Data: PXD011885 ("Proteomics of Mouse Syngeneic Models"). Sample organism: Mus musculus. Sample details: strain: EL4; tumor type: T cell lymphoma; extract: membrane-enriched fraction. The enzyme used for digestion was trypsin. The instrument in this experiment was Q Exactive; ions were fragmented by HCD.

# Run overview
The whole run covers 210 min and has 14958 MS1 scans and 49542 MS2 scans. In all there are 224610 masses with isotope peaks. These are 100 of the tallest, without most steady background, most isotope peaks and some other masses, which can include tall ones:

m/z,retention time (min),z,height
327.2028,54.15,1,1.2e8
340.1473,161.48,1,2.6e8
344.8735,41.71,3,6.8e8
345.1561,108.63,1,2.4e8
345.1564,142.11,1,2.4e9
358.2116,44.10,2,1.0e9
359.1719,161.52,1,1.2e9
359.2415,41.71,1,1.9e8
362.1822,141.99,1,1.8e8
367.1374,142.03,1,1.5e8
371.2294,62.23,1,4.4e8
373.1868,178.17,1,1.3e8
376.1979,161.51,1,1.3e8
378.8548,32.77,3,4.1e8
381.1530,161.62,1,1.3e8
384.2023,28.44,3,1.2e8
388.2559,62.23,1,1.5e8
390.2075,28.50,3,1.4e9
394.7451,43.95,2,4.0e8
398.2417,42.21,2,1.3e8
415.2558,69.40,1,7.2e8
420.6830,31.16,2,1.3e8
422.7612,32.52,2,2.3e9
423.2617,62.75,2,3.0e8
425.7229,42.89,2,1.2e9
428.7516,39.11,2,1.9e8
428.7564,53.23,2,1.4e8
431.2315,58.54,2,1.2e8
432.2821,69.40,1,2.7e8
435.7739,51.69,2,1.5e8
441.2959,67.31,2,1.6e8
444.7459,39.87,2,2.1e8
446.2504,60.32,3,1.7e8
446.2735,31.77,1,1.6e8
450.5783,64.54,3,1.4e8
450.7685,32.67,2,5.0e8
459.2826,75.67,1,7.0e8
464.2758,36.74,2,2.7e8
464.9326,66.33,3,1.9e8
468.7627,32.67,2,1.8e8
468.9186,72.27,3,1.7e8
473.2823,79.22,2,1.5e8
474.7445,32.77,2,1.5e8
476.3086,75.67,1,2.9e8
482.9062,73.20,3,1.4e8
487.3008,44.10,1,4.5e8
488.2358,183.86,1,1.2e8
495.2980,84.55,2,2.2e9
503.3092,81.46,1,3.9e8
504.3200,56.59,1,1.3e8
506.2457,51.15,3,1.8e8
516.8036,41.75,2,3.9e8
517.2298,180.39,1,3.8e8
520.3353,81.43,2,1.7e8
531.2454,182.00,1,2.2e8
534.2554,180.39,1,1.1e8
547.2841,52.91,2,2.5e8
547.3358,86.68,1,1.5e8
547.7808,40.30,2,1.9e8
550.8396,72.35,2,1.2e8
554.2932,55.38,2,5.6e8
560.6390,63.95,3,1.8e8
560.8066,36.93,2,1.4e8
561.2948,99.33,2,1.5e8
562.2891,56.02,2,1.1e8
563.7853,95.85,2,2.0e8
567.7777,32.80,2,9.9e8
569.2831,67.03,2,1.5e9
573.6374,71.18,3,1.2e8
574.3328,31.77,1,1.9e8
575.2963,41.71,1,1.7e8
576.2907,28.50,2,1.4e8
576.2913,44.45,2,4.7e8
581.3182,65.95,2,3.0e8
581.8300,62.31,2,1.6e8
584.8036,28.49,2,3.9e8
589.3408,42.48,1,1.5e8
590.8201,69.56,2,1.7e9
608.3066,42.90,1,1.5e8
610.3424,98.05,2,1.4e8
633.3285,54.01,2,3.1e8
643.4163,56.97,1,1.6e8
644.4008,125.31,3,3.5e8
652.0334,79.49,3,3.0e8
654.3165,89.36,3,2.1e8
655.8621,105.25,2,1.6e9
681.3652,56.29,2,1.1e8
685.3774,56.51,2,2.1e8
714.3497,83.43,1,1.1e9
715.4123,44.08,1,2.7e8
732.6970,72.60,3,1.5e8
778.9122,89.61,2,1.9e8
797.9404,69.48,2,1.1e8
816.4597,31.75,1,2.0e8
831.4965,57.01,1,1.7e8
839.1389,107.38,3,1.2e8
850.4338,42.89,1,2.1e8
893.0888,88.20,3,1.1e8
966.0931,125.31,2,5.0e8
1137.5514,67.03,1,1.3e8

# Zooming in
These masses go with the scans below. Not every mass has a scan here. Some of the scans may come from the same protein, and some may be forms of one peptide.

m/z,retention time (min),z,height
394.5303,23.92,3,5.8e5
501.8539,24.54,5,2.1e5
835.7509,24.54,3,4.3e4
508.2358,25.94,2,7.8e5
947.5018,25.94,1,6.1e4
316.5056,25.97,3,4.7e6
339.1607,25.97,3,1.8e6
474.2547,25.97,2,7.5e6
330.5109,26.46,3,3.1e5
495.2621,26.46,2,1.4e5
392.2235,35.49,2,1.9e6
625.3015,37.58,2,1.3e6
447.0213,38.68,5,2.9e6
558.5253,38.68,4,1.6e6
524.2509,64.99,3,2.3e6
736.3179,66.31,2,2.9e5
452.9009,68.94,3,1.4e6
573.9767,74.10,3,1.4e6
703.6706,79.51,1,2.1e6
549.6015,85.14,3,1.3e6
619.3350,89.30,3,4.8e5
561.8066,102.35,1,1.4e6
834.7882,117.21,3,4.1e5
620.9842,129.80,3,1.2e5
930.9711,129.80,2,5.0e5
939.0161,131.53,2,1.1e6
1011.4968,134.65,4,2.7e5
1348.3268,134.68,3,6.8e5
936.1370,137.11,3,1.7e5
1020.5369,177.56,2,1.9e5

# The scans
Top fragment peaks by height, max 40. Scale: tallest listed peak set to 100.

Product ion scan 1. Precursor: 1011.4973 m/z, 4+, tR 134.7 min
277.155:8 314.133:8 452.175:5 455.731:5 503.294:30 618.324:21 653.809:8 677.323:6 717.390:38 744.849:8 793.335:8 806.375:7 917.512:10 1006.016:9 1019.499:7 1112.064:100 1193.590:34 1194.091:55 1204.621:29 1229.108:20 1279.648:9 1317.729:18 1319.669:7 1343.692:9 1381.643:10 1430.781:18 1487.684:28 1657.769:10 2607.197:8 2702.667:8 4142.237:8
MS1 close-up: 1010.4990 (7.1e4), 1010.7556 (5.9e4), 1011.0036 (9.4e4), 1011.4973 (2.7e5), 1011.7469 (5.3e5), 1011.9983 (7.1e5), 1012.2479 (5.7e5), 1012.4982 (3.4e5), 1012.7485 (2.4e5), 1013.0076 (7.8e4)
Leading candidate: LYPSESYLQNYEVAYPDC(+57.02)SPVHLISEASLVDLNTR
ID confidence: probable, 90%
Annotated peaks: y(20)^2 = 1112.06; y(21)^2 13C = 1194.09; y(6) = 717.39; y(21)^2 = 1193.59; y(4) = 503.29; y(11) = 1204.62; b(12) = 1487.68; y(5) = 618.32; y(22)^2 = 1229.11; y(13) = 1430.78; y(8) = 917.51; b(14) = 1657.77; y(18)^2 = 1006.02; b(2) = 277.16; int(PSE) = 314.13; b(6) = 677.32

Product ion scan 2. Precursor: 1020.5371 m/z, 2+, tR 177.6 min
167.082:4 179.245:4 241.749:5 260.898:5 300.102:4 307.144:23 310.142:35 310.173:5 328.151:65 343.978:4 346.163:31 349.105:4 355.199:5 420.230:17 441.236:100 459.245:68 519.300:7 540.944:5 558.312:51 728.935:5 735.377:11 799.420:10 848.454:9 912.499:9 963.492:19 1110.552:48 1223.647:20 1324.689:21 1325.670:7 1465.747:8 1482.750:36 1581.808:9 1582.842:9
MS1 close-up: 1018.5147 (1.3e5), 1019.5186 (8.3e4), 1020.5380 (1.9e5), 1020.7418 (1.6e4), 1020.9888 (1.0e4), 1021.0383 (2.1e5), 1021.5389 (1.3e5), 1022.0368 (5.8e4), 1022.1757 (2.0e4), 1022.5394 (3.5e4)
Leading candidate: (+42.01)-TTTLVSATIFDLSEVLC(+57.02)K
ID confidence: confident, 99%
Annotated peaks: b(4)-H2O = 441.24; b(4) = 459.25; b(3)-H2O = 328.15; b(5) = 558.31; y(9) = 1110.55; y(13) = 1482.75; b(3) = 346.16; y(2) = 307.14; y(11) = 1324.69; y(10) = 1223.65; y(8) = 963.49; y(3) = 420.23; y(6) = 735.38; b(8)-H2O = 799.42; b(9)-H2O = 912.50; y(14) = 1581.81; y(7) = 848.45; y(13)-NH3 = 1465.75; y(4) = 519.30

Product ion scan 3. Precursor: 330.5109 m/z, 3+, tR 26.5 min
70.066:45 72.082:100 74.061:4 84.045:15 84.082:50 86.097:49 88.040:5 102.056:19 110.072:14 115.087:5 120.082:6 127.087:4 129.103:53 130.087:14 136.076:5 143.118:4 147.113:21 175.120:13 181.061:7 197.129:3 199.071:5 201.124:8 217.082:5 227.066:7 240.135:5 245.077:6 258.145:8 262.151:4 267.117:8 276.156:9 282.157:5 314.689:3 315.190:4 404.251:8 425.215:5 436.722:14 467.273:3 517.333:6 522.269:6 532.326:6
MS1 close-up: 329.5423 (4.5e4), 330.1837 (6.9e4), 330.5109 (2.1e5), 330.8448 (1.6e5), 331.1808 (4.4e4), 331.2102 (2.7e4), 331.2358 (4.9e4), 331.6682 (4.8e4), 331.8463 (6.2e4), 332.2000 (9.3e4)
Leading candidate: VEDELKEK
ID confidence: confident, 99%
Annotated peaks: Imm-V = 72.08; y(1)-H2O = 129.10; Imm-K-NH3 = 84.08; Imm-L/I = 86.10; y(1) = 147.11; Imm-E = 102.06; Imm-E-H2O = 84.05; y(1)-NH3 = 130.09; y(7)-H2O^2 = 436.72; y(2) = 276.16; y(2)-H2O = 258.15; y(3) = 404.25; a(2) = 201.12; int(ED-H2O) = 227.07; y(4) = 517.33; int(ED) = 245.08; Imm-D = 88.04; int(ED-CO) = 217.08; y(1)^2 = 74.06; y(5)-H2O^2 = 314.69

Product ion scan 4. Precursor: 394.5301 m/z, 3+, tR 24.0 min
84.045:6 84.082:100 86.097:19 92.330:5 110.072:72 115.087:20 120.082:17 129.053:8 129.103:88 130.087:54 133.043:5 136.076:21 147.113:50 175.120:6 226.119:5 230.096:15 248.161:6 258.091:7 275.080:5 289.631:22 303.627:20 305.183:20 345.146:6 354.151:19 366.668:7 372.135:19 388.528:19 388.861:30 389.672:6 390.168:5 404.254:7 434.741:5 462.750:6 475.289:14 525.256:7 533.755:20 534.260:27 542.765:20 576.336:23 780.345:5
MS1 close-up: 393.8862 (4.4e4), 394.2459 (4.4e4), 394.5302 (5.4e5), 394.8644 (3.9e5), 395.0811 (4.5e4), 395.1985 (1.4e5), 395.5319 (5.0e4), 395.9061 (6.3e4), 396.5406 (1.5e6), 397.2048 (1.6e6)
Leading candidate: PC(+57.02)GGPHTAVGTK
ID confidence: confident, 99%
Annotated peaks: Imm-K-NH3 = 84.08; y(1)-H2O = 129.10; Imm-H = 110.07; y(1)-NH3 = 130.09; y(1) = 147.11; y(6) = 576.34; b(6)^2 = 303.63; y(3) = 305.18; y(11)-H2O^2 = 533.76; y(11)^2 = 542.77; precursor-H2O^3 = 388.53; b(7)^2 = 354.15; b(4) = 372.14; a(2) = 230.10; y(5) = 475.29; y(4) = 404.25; b(2) = 258.09; y(10)^2 = 462.75; b(8)^2 = 389.67; b(7)-H2O^2 = 345.15; y(2) = 248.16; Imm-C(cam) = 133.04; int(C(+57.02)GG) = 275.08

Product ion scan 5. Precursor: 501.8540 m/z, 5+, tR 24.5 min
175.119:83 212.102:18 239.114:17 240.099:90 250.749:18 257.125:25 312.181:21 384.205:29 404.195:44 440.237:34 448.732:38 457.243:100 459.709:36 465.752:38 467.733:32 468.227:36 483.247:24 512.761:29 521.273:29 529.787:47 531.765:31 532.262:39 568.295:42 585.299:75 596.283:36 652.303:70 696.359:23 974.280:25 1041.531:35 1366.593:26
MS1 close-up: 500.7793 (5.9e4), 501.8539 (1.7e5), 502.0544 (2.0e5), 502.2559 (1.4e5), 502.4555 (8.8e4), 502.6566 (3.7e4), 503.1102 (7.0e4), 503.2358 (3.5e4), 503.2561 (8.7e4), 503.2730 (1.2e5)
Leading candidate: KLREEEQQQQQQQQQQQHR
ID confidence: probable, 90%
Annotated peaks: b(7)^2 = 457.24; y(1) = 175.12; b(9)^2 = 585.30; y(6)-NH3^2 = 404.20; y(4) = 568.30; y(8)-NH3^2 = 532.26; b(7)-NH3^2 = 448.73; y(7)-NH3^2 = 468.23; y(9)-NH3^2 = 596.28; b(8) = 1041.53; y(3) = 440.24; b(6)-H2O^2 = 384.21; b(8)-NH3^2 = 512.76; b(8)^2 = 521.27; int(QQ) = 257.13; y(5) = 696.36; y(2) = 312.18

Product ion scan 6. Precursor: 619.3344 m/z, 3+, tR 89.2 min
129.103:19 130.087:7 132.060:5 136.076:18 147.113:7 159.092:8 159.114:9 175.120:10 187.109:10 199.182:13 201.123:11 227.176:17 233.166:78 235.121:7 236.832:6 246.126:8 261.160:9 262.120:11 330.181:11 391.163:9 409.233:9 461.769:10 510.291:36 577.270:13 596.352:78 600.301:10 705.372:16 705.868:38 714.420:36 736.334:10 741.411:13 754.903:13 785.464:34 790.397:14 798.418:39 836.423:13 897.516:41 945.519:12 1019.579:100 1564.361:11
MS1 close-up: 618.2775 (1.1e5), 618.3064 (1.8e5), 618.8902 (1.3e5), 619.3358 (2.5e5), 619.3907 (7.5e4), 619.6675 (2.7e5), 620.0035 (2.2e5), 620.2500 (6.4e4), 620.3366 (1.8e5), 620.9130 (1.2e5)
Leading candidate: FLSVFNEPHAGVIQAAR
ID confidence: confident, 99%
Annotated peaks: y(10) = 1019.58; a(2) = 233.17; y(15)^2 = 798.42; y(10)^2 = 510.29; y(7) = 714.42; y(8) = 785.46; y(13)^2 = 705.37; y(14)^2 = 754.90; int(LS) = 201.12; b(3)-H2O = 330.18; int(FN) = 262.12; y(1) = 175.12; y(9)^2 = 461.77; b(11)^2 = 600.30; int(SV) = 187.11; int(SV-CO) = 159.11; int(FNE) = 391.16; b(2) = 261.16; int(PH) = 235.12

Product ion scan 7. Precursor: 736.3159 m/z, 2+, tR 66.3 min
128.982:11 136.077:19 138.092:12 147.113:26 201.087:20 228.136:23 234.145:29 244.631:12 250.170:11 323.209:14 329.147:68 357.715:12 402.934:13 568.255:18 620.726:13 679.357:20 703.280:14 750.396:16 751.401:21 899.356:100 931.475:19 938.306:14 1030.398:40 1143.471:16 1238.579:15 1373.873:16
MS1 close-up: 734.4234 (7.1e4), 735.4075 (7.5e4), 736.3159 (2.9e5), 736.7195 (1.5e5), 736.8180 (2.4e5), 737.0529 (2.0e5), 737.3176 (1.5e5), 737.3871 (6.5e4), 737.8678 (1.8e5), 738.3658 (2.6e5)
Leading candidate: AEQLMSDENC(+57.02)FK
ID confidence: confident, 99%
Annotated peaks: y(7) = 899.36; b(3) = 329.15; y(8) = 1030.40; y(1) = 147.11; b(2) = 201.09; y(4) = 568.26

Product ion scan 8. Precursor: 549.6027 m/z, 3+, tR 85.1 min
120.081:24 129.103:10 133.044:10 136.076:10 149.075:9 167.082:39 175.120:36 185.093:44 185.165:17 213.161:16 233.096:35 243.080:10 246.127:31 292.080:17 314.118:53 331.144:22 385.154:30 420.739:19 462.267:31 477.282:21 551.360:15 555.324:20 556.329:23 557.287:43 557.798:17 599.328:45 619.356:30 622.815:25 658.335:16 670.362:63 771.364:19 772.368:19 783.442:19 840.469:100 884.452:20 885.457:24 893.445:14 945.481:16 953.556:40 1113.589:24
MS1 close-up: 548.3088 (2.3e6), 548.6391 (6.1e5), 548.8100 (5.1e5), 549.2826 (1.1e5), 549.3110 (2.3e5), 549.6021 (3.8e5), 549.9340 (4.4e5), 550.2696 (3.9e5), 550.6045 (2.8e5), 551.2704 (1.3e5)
Leading candidate: EMAAMC(+57.02)LGLAHSLSR
ID confidence: confident, 99%
Annotated peaks: y(8) = 840.47; y(6) = 670.36; b(3)-H2O = 314.12; y(5) = 599.33; y(10)^2 = 557.29; y(9) = 953.56; y(1) = 175.12; a(2) = 233.10; y(4) = 462.27; b(4)-H2O = 385.15; y(11)^2 = 622.82; y(10) = 1113.59; int(C(+57.02)LG) = 331.14; y(9)^2 = 477.28; y(8)^2 = 420.74; y(7) = 783.44; int(MC(+57.02)) = 292.08; y(12)^2 = 658.34; b(2)-H2O = 243.08; Imm-C(cam) = 133.04

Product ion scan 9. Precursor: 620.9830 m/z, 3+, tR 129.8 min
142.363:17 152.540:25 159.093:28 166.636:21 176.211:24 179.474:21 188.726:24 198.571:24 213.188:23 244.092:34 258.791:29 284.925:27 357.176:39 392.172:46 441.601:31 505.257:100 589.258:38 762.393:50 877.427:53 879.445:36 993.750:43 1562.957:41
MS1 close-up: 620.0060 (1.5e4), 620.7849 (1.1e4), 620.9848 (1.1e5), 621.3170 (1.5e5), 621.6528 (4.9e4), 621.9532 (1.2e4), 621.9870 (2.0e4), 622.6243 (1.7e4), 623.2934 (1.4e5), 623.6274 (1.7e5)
Leading candidate: ENLWLNLTDGSILC(+57.02)GR
ID confidence: probable, 90%
Annotated peaks: y(4) = 505.26; y(8) = 877.43; y(7) = 762.39; y(3) = 392.17; b(3) = 357.18; b(2) = 244.09; Imm-W = 159.09

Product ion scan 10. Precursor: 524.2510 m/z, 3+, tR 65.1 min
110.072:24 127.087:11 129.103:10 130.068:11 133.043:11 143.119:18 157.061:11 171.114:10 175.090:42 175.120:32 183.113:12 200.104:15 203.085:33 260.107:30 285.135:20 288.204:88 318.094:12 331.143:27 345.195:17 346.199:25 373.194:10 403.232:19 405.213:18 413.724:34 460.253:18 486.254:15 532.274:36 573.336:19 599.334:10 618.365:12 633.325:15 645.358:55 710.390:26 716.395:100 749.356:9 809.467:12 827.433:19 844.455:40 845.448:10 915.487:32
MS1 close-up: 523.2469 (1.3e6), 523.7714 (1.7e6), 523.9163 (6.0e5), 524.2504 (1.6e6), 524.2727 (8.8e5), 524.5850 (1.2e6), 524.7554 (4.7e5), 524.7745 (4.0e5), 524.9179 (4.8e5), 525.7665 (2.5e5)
Leading candidate: C(+57.02)SDNDGIVHIAVDR
ID confidence: probable, 90%
Annotated peaks: y(1) = 175.12; y(6) = 710.39; Imm-H = 110.07; y(5) = 573.34; y(4) = 460.25; y(7) = 809.47; a(1) = 133.04
Probable second peptide in the scan: MAQALEDLR (2+), giving b(2) = 203.09; y(2) = 288.20; b(3) = 331.14; y(3) = 403.23; y(4) = 532.27; y(5) = 645.36; y(6) = 716.40; y(7) = 844.46; y(8) = 915.49

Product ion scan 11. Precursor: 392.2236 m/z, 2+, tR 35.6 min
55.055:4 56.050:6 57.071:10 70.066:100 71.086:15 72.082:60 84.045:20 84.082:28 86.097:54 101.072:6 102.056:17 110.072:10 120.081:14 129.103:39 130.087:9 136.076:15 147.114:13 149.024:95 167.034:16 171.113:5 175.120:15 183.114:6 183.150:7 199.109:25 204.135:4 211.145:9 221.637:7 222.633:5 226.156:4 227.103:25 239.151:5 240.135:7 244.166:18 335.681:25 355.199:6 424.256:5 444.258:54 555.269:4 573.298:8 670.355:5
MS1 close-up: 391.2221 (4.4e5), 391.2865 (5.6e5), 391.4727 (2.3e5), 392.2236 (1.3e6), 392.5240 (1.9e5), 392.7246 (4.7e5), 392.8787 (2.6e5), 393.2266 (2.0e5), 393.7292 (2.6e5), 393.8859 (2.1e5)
Leading candidate: LPEPATR
ID confidence: confident, 98%
Annotated peaks: Imm-P = 70.07; y(4) = 444.26; Imm-L/I = 86.10; y(6)^2 = 335.68; Imm-E-H2O = 84.05; Imm-E = 102.06; y(1) = 175.12; b(2) = 211.15; y(5) = 573.30; a(2) = 183.15; y(4)^2 = 222.63; y(6) = 670.36

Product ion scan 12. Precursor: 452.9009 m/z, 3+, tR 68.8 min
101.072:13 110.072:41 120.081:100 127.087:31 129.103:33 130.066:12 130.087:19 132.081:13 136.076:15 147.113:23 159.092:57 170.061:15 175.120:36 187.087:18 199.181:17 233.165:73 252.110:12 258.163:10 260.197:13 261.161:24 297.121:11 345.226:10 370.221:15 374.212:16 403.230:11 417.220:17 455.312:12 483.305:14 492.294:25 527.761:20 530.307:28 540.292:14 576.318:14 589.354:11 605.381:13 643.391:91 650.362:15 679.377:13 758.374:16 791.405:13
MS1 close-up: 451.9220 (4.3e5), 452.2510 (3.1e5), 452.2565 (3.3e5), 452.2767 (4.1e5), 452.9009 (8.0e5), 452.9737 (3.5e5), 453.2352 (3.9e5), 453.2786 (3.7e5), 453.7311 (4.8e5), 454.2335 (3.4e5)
Leading candidate: VWQGQAFHLDR
ID confidence: probable, 90%
Annotated peaks: Imm-F = 120.08; Imm-W = 159.09; Imm-H = 110.07; y(1) = 175.12; y(9)-NH3^2 = 527.76; y(4) = 540.29; Imm-Q = 101.07; y(3) = 403.23; a(2) = 258.16

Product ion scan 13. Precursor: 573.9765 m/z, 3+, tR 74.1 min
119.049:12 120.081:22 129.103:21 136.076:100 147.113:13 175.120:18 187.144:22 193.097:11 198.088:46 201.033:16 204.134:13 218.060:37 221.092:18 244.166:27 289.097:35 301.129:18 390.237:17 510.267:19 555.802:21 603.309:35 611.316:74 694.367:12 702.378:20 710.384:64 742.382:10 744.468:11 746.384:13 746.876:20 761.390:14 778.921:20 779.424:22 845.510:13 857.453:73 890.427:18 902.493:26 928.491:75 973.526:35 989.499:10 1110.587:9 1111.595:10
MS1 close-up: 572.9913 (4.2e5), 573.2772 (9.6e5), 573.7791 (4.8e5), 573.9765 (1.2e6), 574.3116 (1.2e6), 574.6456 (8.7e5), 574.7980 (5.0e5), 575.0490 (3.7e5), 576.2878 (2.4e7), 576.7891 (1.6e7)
Leading candidate: YGLIYHASLVGQSSPK
ID confidence: confident, 99%
Annotated peaks: Imm-Y = 136.08; y(6) = 603.31; y(10) = 973.53; y(2) = 244.17; y(9) = 902.49; y(15)^2 13C = 779.42; y(1)-H2O = 129.10; y(11)^2 = 555.80; y(15)^2 = 778.92; y(7) = 702.38; b(2) = 221.09; int(LIY) = 390.24; y(1) = 147.11; a(2) = 193.10; y(11) 13C = 1111.60; y(11) = 1110.59

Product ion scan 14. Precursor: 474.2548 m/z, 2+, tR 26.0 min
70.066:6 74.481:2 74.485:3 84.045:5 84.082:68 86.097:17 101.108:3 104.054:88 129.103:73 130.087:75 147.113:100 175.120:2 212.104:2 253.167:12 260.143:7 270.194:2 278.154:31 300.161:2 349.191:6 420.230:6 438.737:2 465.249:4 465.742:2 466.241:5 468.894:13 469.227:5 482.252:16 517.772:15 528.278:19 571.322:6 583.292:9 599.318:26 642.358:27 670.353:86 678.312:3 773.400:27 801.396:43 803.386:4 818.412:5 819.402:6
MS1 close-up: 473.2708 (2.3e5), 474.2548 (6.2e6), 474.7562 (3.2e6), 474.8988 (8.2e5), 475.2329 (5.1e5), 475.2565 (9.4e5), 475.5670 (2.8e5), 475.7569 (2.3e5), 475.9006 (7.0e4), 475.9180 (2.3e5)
Leading candidate: LREEAAMK
ID confidence: confident, 99%
Annotated peaks: y(1) = 147.11; Imm-M = 104.05; b(6) = 670.35; y(1)-NH3 = 130.09; y(1)-H2O = 129.10; Imm-K-NH3 = 84.08; b(7) = 801.40; y(2) = 278.15; a(7) = 773.40; a(6) = 642.36; b(5) = 599.32; b(4) = 528.28; Imm-L/I = 86.10; b(2)-NH3 = 253.17; y(2)-H2O = 260.14; y(4) = 420.23; y(3) = 349.19; a(5) = 571.32; Imm-E-H2O = 84.05; precursor-H2O^2 = 465.25; Imm-K = 101.11; y(6) = 678.31; b(5)^2 = 300.16; b(2) = 270.19; precursor-NH3^2 = 465.74

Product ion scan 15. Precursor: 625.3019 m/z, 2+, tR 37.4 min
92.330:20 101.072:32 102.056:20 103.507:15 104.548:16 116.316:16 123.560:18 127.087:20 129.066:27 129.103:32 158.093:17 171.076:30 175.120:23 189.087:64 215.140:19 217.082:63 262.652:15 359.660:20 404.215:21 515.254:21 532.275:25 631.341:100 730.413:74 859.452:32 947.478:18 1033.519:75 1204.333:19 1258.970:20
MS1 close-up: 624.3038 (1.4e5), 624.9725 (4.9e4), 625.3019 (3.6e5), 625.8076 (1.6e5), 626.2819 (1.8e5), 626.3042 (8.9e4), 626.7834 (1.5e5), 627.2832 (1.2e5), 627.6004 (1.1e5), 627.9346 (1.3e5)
Leading candidate: TDSSEVVQAGEK
ID confidence: confident, 99%
Annotated peaks: y(6) = 631.34; y(10) = 1033.52; y(7) = 730.41; a(2) = 189.09; b(2) = 217.08; y(8) = 859.45; Imm-Q = 101.07; y(1)-H2O = 129.10; int(AG) = 129.07; y(5) = 532.28; y(4) = 404.22; y(5)-NH3 = 515.25; Imm-E = 102.06

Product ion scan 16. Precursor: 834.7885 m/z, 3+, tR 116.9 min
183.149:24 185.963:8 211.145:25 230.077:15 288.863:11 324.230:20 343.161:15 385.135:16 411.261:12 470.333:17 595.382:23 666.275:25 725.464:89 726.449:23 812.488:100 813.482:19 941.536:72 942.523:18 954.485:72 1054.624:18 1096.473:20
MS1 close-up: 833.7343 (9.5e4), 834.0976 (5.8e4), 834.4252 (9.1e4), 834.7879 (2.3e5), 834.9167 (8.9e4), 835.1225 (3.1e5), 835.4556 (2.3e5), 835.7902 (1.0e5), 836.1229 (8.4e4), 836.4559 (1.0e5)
Leading candidate: LAPLLSPPSPDGDSTLESPTGPLLK
ID confidence: probable, 90%
Annotated peaks: y(8) = 812.49; y(7) = 725.46; y(9) = 941.54; y(19)^2 = 954.49; int(PL) = 211.15; int(PL-CO) = 183.15; b(6) = 595.38; int(PLL) = 324.23; y(10) = 1054.62; y(4) = 470.33; int(PDGD) = 385.14; int(SPTG) = 343.16; int(PLLS) = 411.26

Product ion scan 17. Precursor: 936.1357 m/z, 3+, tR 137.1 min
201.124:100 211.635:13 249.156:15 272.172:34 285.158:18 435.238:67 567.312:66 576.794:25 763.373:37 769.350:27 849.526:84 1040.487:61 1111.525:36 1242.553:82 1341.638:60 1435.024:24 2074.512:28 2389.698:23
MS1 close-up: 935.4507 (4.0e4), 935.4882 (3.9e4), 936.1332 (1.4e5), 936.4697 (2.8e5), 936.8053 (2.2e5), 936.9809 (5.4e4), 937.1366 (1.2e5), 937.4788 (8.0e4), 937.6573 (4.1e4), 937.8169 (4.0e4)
Leading candidate: TVIPWENLEVGQVVMANYNVDYPR
ID confidence: probable, 90%
Annotated peaks: b(2) = 201.12; y(10) = 1242.55; y(3) = 435.24; y(8) = 1040.49; y(11) = 1341.64; y(6) = 763.37; y(9) = 1111.53; y(2) = 272.17; int(PWENLE) = 769.35; int(VGQ) = 285.16

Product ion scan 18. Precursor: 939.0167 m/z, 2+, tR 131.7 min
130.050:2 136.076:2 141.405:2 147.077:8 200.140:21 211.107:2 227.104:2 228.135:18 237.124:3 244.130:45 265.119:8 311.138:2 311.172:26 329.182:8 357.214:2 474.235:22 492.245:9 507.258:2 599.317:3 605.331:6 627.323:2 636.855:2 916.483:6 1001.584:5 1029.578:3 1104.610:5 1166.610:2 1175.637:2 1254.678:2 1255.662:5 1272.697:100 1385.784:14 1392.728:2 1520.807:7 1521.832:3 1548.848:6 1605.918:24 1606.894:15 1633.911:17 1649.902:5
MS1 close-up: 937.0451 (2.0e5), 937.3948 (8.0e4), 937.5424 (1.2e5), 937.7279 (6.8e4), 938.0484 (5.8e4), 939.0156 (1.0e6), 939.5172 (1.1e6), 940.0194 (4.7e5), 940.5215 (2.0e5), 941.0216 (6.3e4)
Leading candidate: LTNYIETELSGPKRGAK
ID confidence: possible, 40%
Lower-ranked matches: LTYNIETELSGPKRGAK (unlikely, 20%)
These differ by one swap of neighbours.
Annotated peaks, taking the likeliest candidate: y(12) = 1272.70; b(3)-H2O = 311.17; b(4)-H2O = 474.24; y(2)-H2O = 200.14; y(13) = 1385.78; b(4) = 492.25; b(3) = 329.18; b(5) = 605.33; y(14) = 1548.85; y(12)-NH3 = 1255.66; Imm-Y = 136.08; y(12)-H2O = 1254.68; y(12)^2 = 636.86

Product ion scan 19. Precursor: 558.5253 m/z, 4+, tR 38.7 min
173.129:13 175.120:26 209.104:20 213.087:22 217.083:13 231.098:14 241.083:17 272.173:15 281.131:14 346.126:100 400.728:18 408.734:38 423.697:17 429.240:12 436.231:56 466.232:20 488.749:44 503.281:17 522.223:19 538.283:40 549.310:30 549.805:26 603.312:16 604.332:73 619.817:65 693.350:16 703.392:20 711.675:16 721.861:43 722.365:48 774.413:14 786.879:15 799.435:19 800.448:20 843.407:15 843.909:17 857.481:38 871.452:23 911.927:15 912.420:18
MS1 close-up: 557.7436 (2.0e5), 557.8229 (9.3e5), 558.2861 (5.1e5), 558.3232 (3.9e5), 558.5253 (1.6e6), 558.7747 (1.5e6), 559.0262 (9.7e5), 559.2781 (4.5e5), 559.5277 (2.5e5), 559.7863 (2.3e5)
Leading candidate: VTHAHNEGFYVC(+57.02)PGPHRPR
ID confidence: confident, 99%
Annotated peaks: y(10)^2 = 619.82; y(12)^2 13C = 722.37; y(8)^2 = 488.75; y(12)^2 = 721.86; y(9)^2 = 538.28; y(7)^2 = 408.73; y(1) = 175.12; y(7)-NH3 = 799.44; b(8)^2 = 423.70; y(14)^2 13C = 843.91; y(11)^2 = 693.35; y(15)^2 = 911.93; y(14)^2 = 843.41; y(2) = 272.17; a(2) = 173.13

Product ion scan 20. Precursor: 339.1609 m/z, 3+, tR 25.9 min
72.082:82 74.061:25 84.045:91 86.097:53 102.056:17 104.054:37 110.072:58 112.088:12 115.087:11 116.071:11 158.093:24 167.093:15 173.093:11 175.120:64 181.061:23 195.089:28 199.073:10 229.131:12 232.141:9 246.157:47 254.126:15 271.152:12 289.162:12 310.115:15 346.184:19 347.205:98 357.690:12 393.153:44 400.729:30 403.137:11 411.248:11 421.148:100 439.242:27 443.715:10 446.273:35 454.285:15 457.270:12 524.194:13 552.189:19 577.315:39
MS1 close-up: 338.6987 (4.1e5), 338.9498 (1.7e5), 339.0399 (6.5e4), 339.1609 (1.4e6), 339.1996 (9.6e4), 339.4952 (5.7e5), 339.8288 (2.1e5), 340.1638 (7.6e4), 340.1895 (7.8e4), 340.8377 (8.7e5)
Leading candidate: EDGHMVTAR
ID confidence: confident, 99%
Annotated peaks: b(4)-H2O = 421.15; y(3) = 347.21; Imm-E-H2O = 84.05; Imm-V = 72.08; y(1) = 175.12; Imm-H = 110.07; y(2) = 246.16; y(5) = 577.32; Imm-M = 104.05; y(4) = 446.27; int(GH) = 195.09; Imm-T = 74.06; y(1)-NH3 = 158.09; b(5)-H2O = 552.19; a(1) = 102.06; int(GH-CO) = 167.09; int(DGH) = 310.12; y(6)^2 = 357.69; y(2)-NH3 = 229.13; Imm-R-NH3 = 112.09; y(5)^2 = 289.16; int(TA) = 173.09; y(8)^2 = 443.72

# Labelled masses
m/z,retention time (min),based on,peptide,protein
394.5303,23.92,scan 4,PC(+57.02)GGPHTAVGTK,Dolpp1
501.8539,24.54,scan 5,KLREEEQQQQQQQQQQQHR,Lemd3
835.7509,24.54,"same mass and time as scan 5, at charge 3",KLREEEQQQQQQQQQQQHR,Lemd3
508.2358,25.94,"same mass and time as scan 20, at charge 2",EDGHMVTAR,Mtarc2
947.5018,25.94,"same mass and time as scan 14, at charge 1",LREEAAMK,Fam162a
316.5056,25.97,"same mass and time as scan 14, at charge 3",LREEAAMK,Fam162a
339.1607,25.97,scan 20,EDGHMVTAR,Mtarc2
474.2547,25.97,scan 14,LREEAAMK,Fam162a
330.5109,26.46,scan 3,VEDELKEK,Smc1a
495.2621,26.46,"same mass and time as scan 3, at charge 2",VEDELKEK,Smc1a
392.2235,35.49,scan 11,LPEPATR,Rrs1
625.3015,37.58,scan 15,TDSSEVVQAGEK,Uhrf1
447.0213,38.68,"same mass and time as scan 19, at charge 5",VTHAHNEGFYVC(+57.02)PGPHRPR,env
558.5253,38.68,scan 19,VTHAHNEGFYVC(+57.02)PGPHRPR,env
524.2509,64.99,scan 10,C(+57.02)SDNDGIVHIAVDR,Lemd3
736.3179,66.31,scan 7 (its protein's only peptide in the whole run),AEQLMSDENC(+57.02)FK,Sin3a (rests on one peptide)
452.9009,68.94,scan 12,VWQGQAFHLDR,Lemd3
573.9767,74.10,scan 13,YGLIYHASLVGQSSPK,Nop58
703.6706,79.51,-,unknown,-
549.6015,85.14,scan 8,EMAAMC(+57.02)LGLAHSLSR,Nop58
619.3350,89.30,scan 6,FLSVFNEPHAGVIQAAR,Dffb
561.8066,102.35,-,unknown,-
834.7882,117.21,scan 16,LAPLLSPPSPDGDSTLESPTGPLLK,Lemd3
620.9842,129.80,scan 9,ENLWLNLTDGSILC(+57.02)GR,Usp5
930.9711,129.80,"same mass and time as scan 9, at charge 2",ENLWLNLTDGSILC(+57.02)GR,Usp5
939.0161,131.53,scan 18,LTNYIETELSGPKRGAK (only a guess),-
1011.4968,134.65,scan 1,LYPSESYLQNYEVAYPDC(+57.02)SPVHLISEASLVDLNTR,Mtarc2
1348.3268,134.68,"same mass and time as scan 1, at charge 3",LYPSESYLQNYEVAYPDC(+57.02)SPVHLISEASLVDLNTR,Mtarc2
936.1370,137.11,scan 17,TVIPWENLEVGQVVMANYNVDYPR,Uhrf1
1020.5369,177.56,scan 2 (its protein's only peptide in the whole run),(+42.01)-TTTLVSATIFDLSEVLC(+57.02)K,Zfp36l1 (rests on one peptide)

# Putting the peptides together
- Scans 1 and 20: 2 peptides of Mitochondrial amidoxime reducing component 2 (Mtarc2, Q922Q1). These scans cover residues 98-106 and 194-228 of its 338 residues.
- Scans 5, 10, 12 and 16: 4 peptides of Inner nuclear membrane protein Man1 (Lemd3, Q9WU40). These scans cover residues 46-64, 374-398, 774-784 and 824-837 of its 921 residues.
- Scans 8 and 13: 2 peptides of Nucleolar protein 58 (Nop58, Q6DFW4). These scans cover residues 134-148 and 338-353 of its 536 residues.
- Scans 15 and 17: 2 peptides of E3 ubiquitin-protein ligase UHRF1 (Uhrf1, Q8VDF2). These scans cover residues 206-229 and 370-381 of its 782 residues.